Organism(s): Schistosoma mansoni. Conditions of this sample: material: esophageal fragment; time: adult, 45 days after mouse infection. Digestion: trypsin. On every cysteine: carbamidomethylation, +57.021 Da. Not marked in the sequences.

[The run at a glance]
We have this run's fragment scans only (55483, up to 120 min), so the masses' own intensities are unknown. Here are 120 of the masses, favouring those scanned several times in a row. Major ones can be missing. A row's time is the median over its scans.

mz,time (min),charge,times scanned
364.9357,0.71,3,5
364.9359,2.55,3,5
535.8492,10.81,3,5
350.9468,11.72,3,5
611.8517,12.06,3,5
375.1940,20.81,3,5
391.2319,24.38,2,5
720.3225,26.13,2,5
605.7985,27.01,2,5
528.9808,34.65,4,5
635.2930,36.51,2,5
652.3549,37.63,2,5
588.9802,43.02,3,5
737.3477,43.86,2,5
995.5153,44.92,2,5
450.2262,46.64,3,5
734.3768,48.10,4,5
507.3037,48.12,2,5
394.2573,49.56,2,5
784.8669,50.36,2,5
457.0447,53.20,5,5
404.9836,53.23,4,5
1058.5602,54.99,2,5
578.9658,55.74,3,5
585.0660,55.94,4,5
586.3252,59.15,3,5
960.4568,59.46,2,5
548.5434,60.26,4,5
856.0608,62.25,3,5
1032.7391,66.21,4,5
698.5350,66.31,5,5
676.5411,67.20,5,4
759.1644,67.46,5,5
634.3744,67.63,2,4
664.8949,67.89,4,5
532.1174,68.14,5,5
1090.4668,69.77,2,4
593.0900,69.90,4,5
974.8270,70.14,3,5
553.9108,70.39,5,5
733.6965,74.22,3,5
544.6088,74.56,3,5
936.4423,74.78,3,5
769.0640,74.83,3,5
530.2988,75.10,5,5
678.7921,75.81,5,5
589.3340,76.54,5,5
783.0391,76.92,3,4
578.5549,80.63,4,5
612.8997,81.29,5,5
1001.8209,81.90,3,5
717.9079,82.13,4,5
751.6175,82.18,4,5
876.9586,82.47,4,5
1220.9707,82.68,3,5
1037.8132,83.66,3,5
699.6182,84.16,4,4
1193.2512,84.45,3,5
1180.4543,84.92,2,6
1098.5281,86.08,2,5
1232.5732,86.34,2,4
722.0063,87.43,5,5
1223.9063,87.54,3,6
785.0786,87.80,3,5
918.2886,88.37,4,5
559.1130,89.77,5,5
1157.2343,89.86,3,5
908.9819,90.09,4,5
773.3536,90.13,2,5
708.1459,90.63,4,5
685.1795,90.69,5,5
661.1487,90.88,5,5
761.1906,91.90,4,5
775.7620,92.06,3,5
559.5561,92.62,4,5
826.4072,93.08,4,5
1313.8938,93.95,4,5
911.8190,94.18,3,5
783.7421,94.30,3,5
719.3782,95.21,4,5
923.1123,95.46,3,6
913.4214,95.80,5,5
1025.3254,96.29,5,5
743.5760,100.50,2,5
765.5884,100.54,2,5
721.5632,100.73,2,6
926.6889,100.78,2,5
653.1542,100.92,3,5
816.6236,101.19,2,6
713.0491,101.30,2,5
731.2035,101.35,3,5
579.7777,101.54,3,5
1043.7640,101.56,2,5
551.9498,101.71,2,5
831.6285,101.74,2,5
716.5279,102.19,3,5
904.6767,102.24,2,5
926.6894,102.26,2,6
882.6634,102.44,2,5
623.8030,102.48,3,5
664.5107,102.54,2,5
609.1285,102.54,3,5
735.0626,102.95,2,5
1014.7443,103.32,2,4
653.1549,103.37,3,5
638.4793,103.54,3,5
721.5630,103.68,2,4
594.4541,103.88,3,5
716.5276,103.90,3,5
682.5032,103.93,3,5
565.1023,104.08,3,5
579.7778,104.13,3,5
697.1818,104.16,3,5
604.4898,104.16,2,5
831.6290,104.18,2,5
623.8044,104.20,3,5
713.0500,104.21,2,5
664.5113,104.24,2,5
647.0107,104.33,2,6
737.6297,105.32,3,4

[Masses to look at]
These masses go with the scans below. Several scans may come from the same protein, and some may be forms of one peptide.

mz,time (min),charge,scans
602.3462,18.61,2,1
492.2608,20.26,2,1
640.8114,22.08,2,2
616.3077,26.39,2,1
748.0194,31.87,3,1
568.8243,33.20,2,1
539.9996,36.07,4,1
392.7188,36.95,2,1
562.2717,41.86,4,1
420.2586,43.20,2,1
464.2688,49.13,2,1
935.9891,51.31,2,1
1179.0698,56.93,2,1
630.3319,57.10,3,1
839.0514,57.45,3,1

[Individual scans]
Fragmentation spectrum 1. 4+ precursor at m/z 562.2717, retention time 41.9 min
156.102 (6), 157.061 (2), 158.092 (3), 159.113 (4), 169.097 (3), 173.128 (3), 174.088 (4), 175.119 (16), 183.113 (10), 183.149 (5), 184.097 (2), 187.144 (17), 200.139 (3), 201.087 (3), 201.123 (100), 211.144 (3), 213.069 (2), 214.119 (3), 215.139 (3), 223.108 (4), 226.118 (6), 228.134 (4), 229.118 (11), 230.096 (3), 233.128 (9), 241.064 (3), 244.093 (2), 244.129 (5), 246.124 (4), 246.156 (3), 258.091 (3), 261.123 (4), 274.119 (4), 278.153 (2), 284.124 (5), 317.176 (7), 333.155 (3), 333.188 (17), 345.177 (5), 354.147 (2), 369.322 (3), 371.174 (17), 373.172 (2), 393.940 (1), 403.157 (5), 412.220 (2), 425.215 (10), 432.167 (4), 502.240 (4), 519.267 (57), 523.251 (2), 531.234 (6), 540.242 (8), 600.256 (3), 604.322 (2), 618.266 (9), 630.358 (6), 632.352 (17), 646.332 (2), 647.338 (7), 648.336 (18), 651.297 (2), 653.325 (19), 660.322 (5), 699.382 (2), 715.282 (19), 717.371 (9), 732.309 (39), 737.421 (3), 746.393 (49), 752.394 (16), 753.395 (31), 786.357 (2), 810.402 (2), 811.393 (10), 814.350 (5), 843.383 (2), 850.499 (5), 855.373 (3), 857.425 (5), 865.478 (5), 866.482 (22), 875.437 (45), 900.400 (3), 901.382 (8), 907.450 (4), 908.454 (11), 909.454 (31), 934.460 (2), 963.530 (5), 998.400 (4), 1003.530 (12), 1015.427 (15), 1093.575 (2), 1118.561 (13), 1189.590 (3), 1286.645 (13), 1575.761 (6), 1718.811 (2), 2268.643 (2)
Possible sequences: {"DLNSVCRDPADKENIWSAR": 0.99}
What each peak is: {"158.092": "y1-NH3", "169.097": "int PA", "175.119": "y1", "200.139": "int LN-CO", "201.123": "a2", "228.134": "int LN", "229.118": "b2", "244.093": "int EN", "244.129": "int DK", "246.124": "int WS-CO", "246.156": "y2", "274.119": "int WS", "284.124": "int DPA", "333.188": "y3", "373.172": "int DKE", "412.220": "int PADK", "432.167": "int CRD", "502.240": "y4-NH3", "519.267": "y4", "531.234": "int VCRD", "632.352": "y5", "746.393": "y6", "857.425": "y7-H2O", "875.437": "y7", "1003.530": "y8", "1118.561": "y9", "1189.590": "y10", "1286.645": "y11"}

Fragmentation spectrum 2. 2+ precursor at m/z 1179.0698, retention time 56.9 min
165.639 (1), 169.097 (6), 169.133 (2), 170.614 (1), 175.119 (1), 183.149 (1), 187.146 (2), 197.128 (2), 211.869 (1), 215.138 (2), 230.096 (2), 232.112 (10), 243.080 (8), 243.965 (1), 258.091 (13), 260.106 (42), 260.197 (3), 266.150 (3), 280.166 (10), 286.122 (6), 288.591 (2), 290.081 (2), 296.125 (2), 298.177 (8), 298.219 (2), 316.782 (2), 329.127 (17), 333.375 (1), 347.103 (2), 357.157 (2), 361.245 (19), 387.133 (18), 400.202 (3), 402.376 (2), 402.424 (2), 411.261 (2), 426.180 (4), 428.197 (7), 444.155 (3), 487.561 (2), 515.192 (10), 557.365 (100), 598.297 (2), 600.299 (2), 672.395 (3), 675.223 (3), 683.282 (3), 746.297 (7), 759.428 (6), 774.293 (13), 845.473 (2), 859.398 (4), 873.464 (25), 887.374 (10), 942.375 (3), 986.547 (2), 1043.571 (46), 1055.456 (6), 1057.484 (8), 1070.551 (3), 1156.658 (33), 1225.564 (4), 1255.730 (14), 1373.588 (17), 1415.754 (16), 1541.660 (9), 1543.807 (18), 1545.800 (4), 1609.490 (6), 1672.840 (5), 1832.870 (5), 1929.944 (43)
Possible sequences: {"VCPAPCEGACVLGINSDPVTIK": 0.99}
What each peak is: {"169.097": "int PA", "169.133": "int PV-CO", "187.146": "int TI-CO", "197.128": "int PV", "215.138": "int TI", "230.096": "int CP-CO", "232.112": "a2", "258.091": "int CP", "260.106": "b2", "260.197": "y2", "266.150": "int PAP", "280.166": "int PVT-H2O", "290.081": "int CE", "298.177": "int PVT", "329.127": "int CPA", "347.103": "int CEG", "357.157": "b3", "361.245": "y3", "387.133": "int PCE", "400.202": "a4", "411.261": "int PVTI", "426.180": "int CPAP", "428.197": "b4", "444.155": "int PCEG", "515.192": "int PCEGA", "557.365": "y5", "672.395": "y6", "675.223": "int PCEGAC", "759.428": "y7", "873.464": "y8", "942.375": "b9", "986.547": "y9", "1043.571": "y10", "1156.658": "y11", "1255.730": "y12", "1415.754": "y13", "1543.807": "y15", "1672.840": "y16", "1832.870": "y17", "1929.944": "y18"}

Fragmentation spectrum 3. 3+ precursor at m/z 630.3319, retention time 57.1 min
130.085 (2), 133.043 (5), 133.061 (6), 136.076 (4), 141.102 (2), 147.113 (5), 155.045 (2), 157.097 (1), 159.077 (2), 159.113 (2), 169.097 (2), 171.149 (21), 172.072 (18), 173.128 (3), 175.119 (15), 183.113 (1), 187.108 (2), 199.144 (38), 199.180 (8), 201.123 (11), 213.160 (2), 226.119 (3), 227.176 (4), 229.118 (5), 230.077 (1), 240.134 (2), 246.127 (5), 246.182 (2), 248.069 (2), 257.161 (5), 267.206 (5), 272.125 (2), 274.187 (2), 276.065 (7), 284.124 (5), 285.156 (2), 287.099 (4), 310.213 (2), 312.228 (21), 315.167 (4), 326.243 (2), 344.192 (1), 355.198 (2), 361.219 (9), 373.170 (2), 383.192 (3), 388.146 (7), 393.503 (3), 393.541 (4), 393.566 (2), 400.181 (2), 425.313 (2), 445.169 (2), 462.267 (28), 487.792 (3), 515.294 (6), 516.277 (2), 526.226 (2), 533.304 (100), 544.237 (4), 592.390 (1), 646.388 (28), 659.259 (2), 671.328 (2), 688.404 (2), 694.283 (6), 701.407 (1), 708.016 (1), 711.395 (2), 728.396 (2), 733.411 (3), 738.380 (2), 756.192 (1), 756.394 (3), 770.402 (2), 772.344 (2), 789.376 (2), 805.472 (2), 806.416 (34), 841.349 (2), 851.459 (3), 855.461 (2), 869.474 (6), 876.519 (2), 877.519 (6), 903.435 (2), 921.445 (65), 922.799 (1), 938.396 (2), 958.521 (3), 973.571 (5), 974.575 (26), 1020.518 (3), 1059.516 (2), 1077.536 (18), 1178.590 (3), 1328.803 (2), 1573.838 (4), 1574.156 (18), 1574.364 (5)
Possible sequences: {"VVILGGGDTGVDCIATSVR": 0.99}
What each peak is: {"133.043": "Imm-C(cam)", "157.097": "int GV", "159.077": "int TG", "159.113": "int SV-CO", "169.097": "int SV-H2O", "171.149": "a2", "172.072": "int GGG", "175.119": "y1", "187.108": "int SV", "199.144": "b2", "199.180": "int IL-CO", "213.160": "int VI", "227.176": "int IL", "230.077": "int GGD", "248.069": "int DC-CO", "257.161": "y2-NH3", "272.125": "int GVD", "274.187": "y2", "276.065": "int DC", "285.156": "int LGGG", "287.099": "int GGGD", "312.228": "b3", "326.243": "int VIL", "344.192": "y3-NH3", "361.219": "y3", "373.170": "int DTGV", "425.313": "b4", "462.267": "y4", "515.294": "y5-H2O", "516.277": "y5-NH3", "533.304": "y5", "646.388": "y6", "789.376": "y16++", "806.416": "y7", "851.459": "b10-H2O", "869.474": "b10", "903.435": "y8-H2O", "921.445": "y8", "1020.518": "y9", "1059.516": "y10-H2O", "1077.536": "y10", "1178.590": "y11"}

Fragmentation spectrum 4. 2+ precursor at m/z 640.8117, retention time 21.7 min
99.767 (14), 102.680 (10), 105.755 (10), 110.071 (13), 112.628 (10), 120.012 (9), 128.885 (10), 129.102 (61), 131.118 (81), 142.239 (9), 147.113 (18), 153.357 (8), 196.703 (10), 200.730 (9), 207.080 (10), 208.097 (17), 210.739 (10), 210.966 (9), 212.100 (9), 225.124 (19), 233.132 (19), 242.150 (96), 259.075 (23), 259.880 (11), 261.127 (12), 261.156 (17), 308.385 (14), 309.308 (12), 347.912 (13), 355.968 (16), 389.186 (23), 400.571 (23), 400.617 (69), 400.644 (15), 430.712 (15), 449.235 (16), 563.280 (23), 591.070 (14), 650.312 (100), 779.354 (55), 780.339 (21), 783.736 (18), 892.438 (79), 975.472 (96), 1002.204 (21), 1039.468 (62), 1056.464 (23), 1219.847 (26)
Possible sequences: {"LQM(+15.99)LESGGSTNK": 0.99}
What each peak is: {"129.102": "y1-H2O", "147.113": "y1", "225.124": "b2-NH3", "242.150": "b2", "261.156": "y2", "389.186": "b3", "449.235": "y4", "563.280": "y6", "650.312": "y7", "779.354": "y8", "892.438": "y9", "975.472": "y10-CH4SO", "1039.468": "y10"}

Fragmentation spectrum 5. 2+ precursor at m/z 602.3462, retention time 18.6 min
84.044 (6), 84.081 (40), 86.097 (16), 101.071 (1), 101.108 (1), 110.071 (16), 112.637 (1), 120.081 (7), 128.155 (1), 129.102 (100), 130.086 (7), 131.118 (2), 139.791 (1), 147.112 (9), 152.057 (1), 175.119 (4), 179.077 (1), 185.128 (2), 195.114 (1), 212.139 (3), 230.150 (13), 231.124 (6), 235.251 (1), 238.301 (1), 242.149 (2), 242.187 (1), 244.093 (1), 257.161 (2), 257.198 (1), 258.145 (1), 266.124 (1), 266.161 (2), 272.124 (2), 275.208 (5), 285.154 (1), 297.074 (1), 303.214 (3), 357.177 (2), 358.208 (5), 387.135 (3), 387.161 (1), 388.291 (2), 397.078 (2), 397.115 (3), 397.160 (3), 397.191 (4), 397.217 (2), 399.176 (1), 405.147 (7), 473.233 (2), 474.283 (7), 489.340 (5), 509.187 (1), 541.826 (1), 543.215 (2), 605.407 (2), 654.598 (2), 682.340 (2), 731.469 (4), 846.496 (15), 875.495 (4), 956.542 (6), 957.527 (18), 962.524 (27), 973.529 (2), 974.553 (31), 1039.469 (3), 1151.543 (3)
Possible sequences: {"TKQDLETLKK": 0.90}
What each peak is: {"84.044": "Imm-E-H2O", "84.081": "Imm-K-NH3", "86.097": "Imm-L/I", "101.071": "Imm-Q", "101.108": "Imm-K", "129.102": "y1-H2O", "130.086": "y1-NH3", "147.112": "y1", "212.139": "b2-H2O", "230.150": "b2", "257.198": "y2-H2O", "275.208": "y2", "357.177": "int QDL", "358.208": "b3", "388.291": "y3", "473.233": "b4", "489.340": "y4", "731.469": "y6", "846.496": "y7", "956.542": "y8-H2O", "957.527": "y8-NH3", "974.553": "y8"}

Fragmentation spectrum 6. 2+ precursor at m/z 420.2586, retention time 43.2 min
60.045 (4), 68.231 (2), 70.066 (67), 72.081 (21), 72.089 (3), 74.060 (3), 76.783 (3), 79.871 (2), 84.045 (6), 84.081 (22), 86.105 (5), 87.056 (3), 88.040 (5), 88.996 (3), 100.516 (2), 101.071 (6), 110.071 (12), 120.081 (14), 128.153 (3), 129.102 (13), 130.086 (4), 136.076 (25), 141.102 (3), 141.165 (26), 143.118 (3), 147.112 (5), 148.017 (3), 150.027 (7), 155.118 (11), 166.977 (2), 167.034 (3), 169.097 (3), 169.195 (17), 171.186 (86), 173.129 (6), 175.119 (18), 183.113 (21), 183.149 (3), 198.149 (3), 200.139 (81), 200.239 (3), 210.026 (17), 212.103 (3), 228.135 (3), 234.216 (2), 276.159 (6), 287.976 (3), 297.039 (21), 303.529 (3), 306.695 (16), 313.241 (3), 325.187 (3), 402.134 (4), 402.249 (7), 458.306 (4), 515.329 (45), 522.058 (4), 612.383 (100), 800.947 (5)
Possible sequences: {"NLPGGLLR": 0.90}
What each peak is: {"70.066": "Imm-P", "87.056": "a1", "175.119": "y1", "200.139": "a2", "212.103": "int PGG", "228.135": "b2", "306.695": "y6++", "325.187": "b3", "458.306": "y4", "515.329": "y5", "612.383": "y6"}

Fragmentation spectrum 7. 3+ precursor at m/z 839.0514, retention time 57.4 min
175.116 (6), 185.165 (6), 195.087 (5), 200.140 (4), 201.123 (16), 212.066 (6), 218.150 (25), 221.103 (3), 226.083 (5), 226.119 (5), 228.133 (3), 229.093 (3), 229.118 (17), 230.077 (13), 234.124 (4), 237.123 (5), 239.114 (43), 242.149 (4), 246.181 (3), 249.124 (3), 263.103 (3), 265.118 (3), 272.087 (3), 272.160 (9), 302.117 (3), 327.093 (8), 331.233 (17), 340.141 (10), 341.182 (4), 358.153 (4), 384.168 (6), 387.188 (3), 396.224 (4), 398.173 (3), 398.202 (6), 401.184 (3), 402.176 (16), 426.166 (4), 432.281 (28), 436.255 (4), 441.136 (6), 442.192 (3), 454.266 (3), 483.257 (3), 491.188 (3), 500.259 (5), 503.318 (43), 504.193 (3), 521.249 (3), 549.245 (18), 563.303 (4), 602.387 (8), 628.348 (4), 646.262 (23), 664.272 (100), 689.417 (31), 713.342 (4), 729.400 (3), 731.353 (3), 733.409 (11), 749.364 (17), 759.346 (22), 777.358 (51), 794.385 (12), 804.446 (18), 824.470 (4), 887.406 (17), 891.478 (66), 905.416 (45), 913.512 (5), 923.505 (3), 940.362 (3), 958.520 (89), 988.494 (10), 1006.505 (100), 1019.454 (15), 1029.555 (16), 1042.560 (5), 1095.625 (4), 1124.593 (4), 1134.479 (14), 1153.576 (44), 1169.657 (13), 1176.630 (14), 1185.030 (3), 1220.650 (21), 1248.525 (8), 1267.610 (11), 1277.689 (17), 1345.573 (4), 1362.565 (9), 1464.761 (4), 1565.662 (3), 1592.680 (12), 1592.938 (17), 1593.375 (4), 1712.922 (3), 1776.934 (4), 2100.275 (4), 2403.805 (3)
Possible sequences: {"HTYFDLQNDNNFDSDSVATLAK": 0.99}
What each peak is: {"200.140": "y2-H2O", "201.123": "y2-NH3", "218.150": "y2", "221.103": "b2-H2O", "229.093": "int NN", "230.077": "int ND", "237.123": "int TY-CO", "239.114": "b2", "242.149": "int LQ", "263.103": "int FD", "265.118": "int TY", "272.160": "int VAT", "331.233": "y3", "384.168": "b3-H2O", "402.176": "b3", "426.166": "int YFD", "432.281": "y4", "491.188": "int DNNF", "503.318": "y5", "521.249": "a4", "549.245": "b4", "602.387": "y6", "646.262": "b5-H2O", "664.272": "b5", "689.417": "y7", "749.364": "a6", "759.346": "b6-H2O", "777.358": "b6", "804.446": "y8", "887.406": "b7-H2O", "891.478": "y9", "905.416": "b7", "988.494": "y10-H2O", "1006.505": "y10", "1019.454": "b8", "1134.479": "b9", "1153.576": "y11", "1248.525": "b10", "1267.610": "y12", "1362.565": "b11"}
Further peaks fit a co-eluting peptide: VETGIIKPGM(+15.99)VVTFAPQGLSTEVK/3 at m/z 839.79, with b2 229.118, y2 246.181, b4 387.188, y5 563.303, y7 733.409, y9 958.520, y10 1029.555, b10 1042.560, y11 1176.630

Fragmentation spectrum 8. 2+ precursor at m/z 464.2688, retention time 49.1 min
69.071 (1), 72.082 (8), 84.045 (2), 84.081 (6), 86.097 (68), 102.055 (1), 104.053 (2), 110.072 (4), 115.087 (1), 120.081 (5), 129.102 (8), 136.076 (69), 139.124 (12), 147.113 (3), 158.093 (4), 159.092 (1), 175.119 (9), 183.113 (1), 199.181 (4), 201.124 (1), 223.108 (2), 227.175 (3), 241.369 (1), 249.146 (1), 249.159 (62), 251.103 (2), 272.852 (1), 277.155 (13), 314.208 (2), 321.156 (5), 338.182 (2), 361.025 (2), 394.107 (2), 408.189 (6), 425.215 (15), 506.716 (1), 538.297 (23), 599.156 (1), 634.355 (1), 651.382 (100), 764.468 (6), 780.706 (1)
Possible sequences: {"YILLSYR": 0.99}
What each peak is: {"86.097": "Imm-L/I", "136.076": "Imm-Y", "158.093": "y1-NH3", "175.119": "y1", "183.113": "int LS-H2O", "199.181": "int IL-CO", "201.124": "int LS", "223.108": "int SY-CO", "227.175": "int IL", "249.159": "a2", "251.103": "int SY", "277.155": "b2", "314.208": "int LLS", "321.156": "y2-NH3", "338.182": "y2", "408.189": "y3-NH3", "425.215": "y3", "538.297": "y4", "634.355": "y5-NH3", "651.382": "y5", "764.468": "y6"}

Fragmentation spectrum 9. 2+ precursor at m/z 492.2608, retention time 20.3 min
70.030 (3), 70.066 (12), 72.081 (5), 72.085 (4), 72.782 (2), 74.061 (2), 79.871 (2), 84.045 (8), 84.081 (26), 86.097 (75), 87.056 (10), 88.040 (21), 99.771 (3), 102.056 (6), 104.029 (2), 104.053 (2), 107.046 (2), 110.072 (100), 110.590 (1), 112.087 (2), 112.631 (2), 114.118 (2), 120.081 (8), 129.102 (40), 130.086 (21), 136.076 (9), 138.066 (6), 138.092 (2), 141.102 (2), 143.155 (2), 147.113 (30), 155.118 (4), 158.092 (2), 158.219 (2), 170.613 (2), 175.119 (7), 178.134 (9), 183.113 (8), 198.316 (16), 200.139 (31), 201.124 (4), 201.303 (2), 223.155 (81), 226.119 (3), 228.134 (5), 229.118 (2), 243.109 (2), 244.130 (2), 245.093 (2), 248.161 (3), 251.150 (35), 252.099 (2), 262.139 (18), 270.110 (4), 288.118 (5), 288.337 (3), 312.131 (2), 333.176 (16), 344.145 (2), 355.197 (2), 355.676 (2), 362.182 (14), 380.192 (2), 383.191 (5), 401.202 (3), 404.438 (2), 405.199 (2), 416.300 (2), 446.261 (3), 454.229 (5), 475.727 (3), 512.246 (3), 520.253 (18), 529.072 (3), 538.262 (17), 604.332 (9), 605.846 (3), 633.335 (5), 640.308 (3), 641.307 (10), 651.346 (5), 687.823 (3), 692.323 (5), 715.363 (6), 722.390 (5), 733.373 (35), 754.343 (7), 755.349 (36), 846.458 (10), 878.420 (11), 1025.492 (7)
Possible sequences: {"HIEGTIADK": 0.99}
What each peak is: {"74.061": "Imm-T", "84.045": "Imm-E-H2O", "84.081": "Imm-K-NH3", "86.097": "Imm-L/I", "88.040": "Imm-D", "102.056": "Imm-E", "110.072": "Imm-H", "129.102": "y1-H2O", "130.086": "y1-NH3", "147.113": "y1", "223.155": "a2", "244.130": "y2-H2O", "251.150": "b2", "262.139": "y2", "270.110": "int EGT-H2O", "288.118": "int EGT", "333.176": "y3", "362.182": "b3-H2O", "380.192": "b3", "401.202": "int IEGT", "446.261": "y4", "520.253": "b5-H2O", "538.262": "b5", "604.332": "y6", "633.335": "b6-H2O", "651.346": "b6", "715.363": "y7-H2O", "722.390": "b7", "733.373": "y7", "846.458": "y8"}

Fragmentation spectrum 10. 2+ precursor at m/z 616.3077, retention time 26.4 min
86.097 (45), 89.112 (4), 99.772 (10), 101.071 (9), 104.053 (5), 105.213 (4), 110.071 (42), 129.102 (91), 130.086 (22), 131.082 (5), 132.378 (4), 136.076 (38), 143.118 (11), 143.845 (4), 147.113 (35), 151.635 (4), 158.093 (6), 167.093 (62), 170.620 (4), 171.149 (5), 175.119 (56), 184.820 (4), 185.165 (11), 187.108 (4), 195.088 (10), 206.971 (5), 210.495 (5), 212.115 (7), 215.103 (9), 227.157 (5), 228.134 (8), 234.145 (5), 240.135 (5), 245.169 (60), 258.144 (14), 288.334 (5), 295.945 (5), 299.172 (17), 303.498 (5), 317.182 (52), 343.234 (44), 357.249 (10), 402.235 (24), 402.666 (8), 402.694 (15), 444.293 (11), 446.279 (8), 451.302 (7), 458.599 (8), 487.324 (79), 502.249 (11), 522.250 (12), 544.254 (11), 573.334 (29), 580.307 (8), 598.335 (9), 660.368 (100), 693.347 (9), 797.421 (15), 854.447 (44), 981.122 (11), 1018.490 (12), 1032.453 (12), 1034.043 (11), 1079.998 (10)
Possible sequences: {"VDYGHSEVAVR": 0.99}
What each peak is: {"110.071": "Imm-H", "136.076": "Imm-Y", "158.093": "y1-NH3", "175.119": "y1", "187.108": "a2", "215.103": "b2", "444.293": "y4", "573.334": "y5", "660.368": "y6", "797.421": "y7", "854.447": "y8"}

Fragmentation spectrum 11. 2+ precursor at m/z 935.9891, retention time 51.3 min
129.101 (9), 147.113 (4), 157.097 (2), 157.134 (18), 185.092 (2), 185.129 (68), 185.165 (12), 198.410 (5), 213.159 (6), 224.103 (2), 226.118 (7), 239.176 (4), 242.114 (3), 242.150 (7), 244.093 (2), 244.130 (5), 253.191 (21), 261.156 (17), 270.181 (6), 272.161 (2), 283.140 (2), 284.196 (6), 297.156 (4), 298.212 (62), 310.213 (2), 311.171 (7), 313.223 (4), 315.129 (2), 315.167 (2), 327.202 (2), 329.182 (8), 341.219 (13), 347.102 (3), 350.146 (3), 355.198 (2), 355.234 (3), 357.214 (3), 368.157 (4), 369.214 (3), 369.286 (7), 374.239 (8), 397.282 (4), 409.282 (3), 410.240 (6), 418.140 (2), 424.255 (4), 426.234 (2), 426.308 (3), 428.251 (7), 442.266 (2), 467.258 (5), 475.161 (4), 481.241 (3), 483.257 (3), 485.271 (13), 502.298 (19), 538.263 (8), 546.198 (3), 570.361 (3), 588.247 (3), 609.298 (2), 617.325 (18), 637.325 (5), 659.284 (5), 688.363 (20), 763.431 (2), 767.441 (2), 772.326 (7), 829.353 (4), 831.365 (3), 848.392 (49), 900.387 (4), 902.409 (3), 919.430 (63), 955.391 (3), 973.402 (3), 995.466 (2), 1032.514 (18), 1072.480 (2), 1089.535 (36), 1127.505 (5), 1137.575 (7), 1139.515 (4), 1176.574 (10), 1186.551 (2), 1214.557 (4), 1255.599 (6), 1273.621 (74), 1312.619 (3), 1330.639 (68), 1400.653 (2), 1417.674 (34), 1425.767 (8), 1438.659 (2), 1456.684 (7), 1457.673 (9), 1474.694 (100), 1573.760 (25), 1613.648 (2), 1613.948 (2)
Possible sequences: {"IAIVGSGPSGLACADQLNK": 0.99}
What each peak is: {"129.101": "y1-H2O", "147.113": "y1", "157.097": "int VG", "157.134": "a2", "185.092": "int PS", "185.129": "b2", "185.165": "int IV-CO", "213.159": "int IV", "224.103": "int SGP-H2O", "242.114": "int SGP", "242.150": "int QL", "244.093": "int DQ", "244.130": "y2-NH3", "261.156": "y2", "270.181": "int IVG", "284.196": "int AIV", "298.212": "b3", "315.129": "int ADQ", "329.182": "int SGLA", "341.219": "int AIVG", "347.102": "int CAD", "355.198": "int PSGL", "357.214": "y3-NH3", "369.286": "a4", "374.239": "y3", "397.282": "b4", "418.140": "int ACAD", "426.234": "int PSGLA", "475.161": "int CADQ", "485.271": "y4-NH3", "502.298": "y4", "617.325": "y5", "688.363": "y6", "831.365": "y7-NH3", "848.392": "y7", "902.409": "y8-NH3", "919.430": "y8", "1032.514": "y9", "1089.535": "y10", "1176.574": "y11", "1255.599": "y12-H2O", "1273.621": "y12", "1330.639": "y13", "1400.653": "y14-NH3", "1417.674": "y14", "1456.684": "y15-H2O", "1457.673": "y15-NH3", "1474.694": "y15", "1573.760": "y16"}

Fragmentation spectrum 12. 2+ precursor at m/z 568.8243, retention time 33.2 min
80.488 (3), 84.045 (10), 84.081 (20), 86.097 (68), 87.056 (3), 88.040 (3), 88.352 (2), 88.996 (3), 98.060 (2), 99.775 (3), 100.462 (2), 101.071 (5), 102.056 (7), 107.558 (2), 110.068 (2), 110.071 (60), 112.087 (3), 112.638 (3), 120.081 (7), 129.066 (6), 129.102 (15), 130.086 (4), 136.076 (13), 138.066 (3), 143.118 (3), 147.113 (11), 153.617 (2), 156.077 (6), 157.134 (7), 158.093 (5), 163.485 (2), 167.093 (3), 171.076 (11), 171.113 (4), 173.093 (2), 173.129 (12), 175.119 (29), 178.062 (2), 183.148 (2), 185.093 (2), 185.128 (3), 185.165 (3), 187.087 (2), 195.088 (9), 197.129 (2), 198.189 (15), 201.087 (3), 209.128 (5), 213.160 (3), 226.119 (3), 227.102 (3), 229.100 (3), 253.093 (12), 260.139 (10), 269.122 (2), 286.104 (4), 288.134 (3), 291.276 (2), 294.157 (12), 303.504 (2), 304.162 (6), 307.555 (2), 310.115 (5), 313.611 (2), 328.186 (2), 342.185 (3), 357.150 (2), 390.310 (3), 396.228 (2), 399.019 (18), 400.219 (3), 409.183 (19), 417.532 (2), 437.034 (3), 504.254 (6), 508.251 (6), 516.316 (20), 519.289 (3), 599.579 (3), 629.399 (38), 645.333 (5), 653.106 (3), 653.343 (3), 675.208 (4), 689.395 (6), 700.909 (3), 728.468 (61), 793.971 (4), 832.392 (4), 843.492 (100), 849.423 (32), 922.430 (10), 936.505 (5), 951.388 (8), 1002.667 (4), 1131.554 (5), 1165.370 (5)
Possible sequences: {"VGHDVIVIER": 0.99}
What each peak is: {"84.045": "Imm-E-H2O", "86.097": "Imm-L/I", "88.040": "Imm-D", "102.056": "Imm-E", "110.071": "Imm-H", "112.087": "Imm-R-NH3", "129.102": "a2", "158.093": "y1-NH3", "167.093": "int GH-CO", "175.119": "y1", "185.165": "int VI-CO", "195.088": "int GH", "213.160": "int VI", "253.093": "int HD", "294.157": "b3", "304.162": "y2", "310.115": "int GHD", "328.186": "int DVI", "400.219": "y3-NH3", "409.183": "b4", "508.251": "b5", "516.316": "y4", "519.289": "y9++", "629.399": "y5", "728.468": "y6", "843.492": "y7"}

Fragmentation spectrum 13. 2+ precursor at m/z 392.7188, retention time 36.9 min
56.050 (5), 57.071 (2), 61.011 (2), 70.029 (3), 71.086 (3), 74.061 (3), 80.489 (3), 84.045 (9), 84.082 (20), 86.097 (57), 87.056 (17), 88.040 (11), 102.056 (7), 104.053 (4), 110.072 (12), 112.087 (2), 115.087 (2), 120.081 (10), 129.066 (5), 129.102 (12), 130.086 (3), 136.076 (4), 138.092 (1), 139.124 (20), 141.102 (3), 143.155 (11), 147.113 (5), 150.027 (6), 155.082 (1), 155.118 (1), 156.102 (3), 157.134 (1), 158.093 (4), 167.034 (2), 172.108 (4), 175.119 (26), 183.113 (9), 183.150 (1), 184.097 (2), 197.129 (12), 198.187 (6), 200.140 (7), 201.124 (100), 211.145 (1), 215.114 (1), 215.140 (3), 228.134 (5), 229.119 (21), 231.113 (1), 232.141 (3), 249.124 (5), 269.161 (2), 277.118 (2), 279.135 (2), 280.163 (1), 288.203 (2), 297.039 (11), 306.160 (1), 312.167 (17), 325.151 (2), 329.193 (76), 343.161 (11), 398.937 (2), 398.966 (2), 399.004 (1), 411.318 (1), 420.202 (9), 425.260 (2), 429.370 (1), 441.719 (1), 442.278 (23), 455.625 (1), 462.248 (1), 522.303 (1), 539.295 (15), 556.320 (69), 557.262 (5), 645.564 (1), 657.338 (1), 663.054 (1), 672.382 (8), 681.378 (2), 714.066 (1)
Possible sequences: {"DLNIPGR": 0.99}
What each peak is: {"86.097": "Imm-L/I", "87.056": "Imm-N", "88.040": "a1", "112.087": "Imm-R-NH3", "155.082": "int PG", "158.093": "y1-NH3", "175.119": "y1", "183.150": "int IP-CO", "200.140": "int LN-CO", "201.124": "a2", "211.145": "int IP", "215.114": "y2-NH3", "228.134": "int LN", "229.119": "b2", "232.141": "y2", "312.167": "y3-NH3", "325.151": "b3-H2O", "329.193": "y3", "343.161": "b3", "442.278": "y4", "539.295": "y5-NH3", "556.320": "y5"}

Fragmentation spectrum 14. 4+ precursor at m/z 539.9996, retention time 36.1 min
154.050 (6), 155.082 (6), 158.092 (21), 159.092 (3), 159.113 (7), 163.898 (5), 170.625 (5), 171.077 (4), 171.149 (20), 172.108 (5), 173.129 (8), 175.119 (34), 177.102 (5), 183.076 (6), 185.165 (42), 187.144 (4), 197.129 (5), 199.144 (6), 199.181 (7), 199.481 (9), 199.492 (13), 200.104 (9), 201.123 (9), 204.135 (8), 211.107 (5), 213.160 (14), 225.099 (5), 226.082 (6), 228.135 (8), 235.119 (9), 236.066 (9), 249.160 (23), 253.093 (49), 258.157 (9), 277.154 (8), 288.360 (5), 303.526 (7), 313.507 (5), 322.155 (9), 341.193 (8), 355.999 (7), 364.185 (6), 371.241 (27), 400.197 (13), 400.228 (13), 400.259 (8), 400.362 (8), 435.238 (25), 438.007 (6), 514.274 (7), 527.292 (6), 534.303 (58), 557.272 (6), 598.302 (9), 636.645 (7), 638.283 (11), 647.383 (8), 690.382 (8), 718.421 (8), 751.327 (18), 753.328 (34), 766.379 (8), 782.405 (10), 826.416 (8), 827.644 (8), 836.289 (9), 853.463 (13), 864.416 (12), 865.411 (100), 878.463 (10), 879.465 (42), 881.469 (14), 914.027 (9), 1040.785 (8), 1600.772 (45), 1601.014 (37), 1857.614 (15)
Possible sequences: {"DHPHEMRPETESLYLM(+15.99)R": 0.90}
What each peak is: {"158.092": "y1-NH3", "175.119": "y1", "225.099": "a2", "253.093": "b2", "258.157": "y2-CH4SO", "322.155": "y2", "371.241": "y3-CH4SO", "435.238": "y3", "534.303": "y4-CH4SO", "598.302": "y4", "647.383": "y5-CH4SO"}

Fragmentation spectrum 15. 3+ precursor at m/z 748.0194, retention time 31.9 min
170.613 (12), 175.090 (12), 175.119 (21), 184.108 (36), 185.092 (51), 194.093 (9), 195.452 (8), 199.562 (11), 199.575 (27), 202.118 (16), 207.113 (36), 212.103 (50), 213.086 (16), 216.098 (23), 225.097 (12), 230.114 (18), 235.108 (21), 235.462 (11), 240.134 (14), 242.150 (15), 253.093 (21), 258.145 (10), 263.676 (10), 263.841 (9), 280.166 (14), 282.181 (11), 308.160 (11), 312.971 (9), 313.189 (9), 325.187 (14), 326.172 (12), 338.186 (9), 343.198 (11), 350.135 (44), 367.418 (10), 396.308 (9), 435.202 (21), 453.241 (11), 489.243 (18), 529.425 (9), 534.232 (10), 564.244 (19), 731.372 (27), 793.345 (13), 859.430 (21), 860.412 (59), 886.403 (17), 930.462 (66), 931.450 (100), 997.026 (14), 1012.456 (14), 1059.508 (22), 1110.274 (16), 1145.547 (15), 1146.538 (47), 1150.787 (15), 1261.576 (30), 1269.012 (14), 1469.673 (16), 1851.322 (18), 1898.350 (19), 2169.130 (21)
Possible sequences: {"QTLQTNTEYDRVTQECQK": 0.90}
What each peak is: {"202.118": "a2", "212.103": "b2-H2O", "213.086": "b2-NH3", "230.114": "b2", "258.145": "y2-NH3", "325.187": "b3-H2O", "326.172": "b3-NH3", "343.198": "b3", "435.202": "y3", "453.241": "b4-H2O", "564.244": "y4", "793.345": "y6", "886.403": "y14++", "1145.547": "y9-H2O"}

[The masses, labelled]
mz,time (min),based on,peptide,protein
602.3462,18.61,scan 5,TKQDLETLKK,Endoplasmic reticulum transmembrane protein (A0A3Q0KTV7)
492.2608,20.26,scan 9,HIEGTIADK,glutamate synthase (NADH) (A0A3Q0KL96)
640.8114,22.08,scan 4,LQM(+15.99)LESGGSTNK,Endoplasmic reticulum transmembrane protein (A0A3Q0KTV7)
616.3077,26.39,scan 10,VDYGHSEVAVR,glutamate synthase (NADH) (A0A3Q0KL96)
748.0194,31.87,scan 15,QTLQTNTEYDRVTQECQK,Endoplasmic reticulum transmembrane protein (A0A3Q0KTV7)
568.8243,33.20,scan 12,VGHDVIVIER,glutamate synthase (NADH) (A0A3Q0KL96)
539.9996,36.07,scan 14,DHPHEMRPETESLYLM(+15.99)R,Endoplasmic reticulum transmembrane protein (A0A3Q0KTV7)
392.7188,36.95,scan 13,DLNIPGR,glutamate synthase (NADH) (A0A3Q0KL96)
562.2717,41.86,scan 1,DLNSVCRDPADKENIWSAR,glutamate synthase (NADH) (A0A3Q0KL96)
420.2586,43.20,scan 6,NLPGGLLR,glutamate synthase (NADH) (A0A3Q0KL96)
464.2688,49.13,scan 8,YILLSYR,ADF-H domain-containing protein (A0A5K4FAN3)
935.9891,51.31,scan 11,IAIVGSGPSGLACADQLNK,glutamate synthase (NADH) (A0A3Q0KL96)
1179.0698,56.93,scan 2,VCPAPCEGACVLGINSDPVTIK,glutamate synthase (NADH) (A0A3Q0KL96)
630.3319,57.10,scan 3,VVILGGGDTGVDCIATSVR,glutamate synthase (NADH) (A0A3Q0KL96)
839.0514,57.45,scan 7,HTYFDLQNDNNFDSDSVATLAK,glutamate synthase (NADH) (A0A3Q0KL96)

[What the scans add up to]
- Scans 1, 2, 3, 6, 7, 9, 10, 11, 12 and 13: 10 peptides of glutamate synthase (NADH) (A0A3Q0KL96). These scans cover residues 1718-1748, 1770-1798, 1800-1807, 1851-1869, 1889-1895, 1921-1942, 1946-1964 and 1999-2009 of its 2159 residues.
- Scans 4, 5, 14 and 15: 4 peptides of Endoplasmic reticulum transmembrane protein (A0A3Q0KTV7). These scans cover residues 80-96, 194-221 and 226-237 of its 240 residues.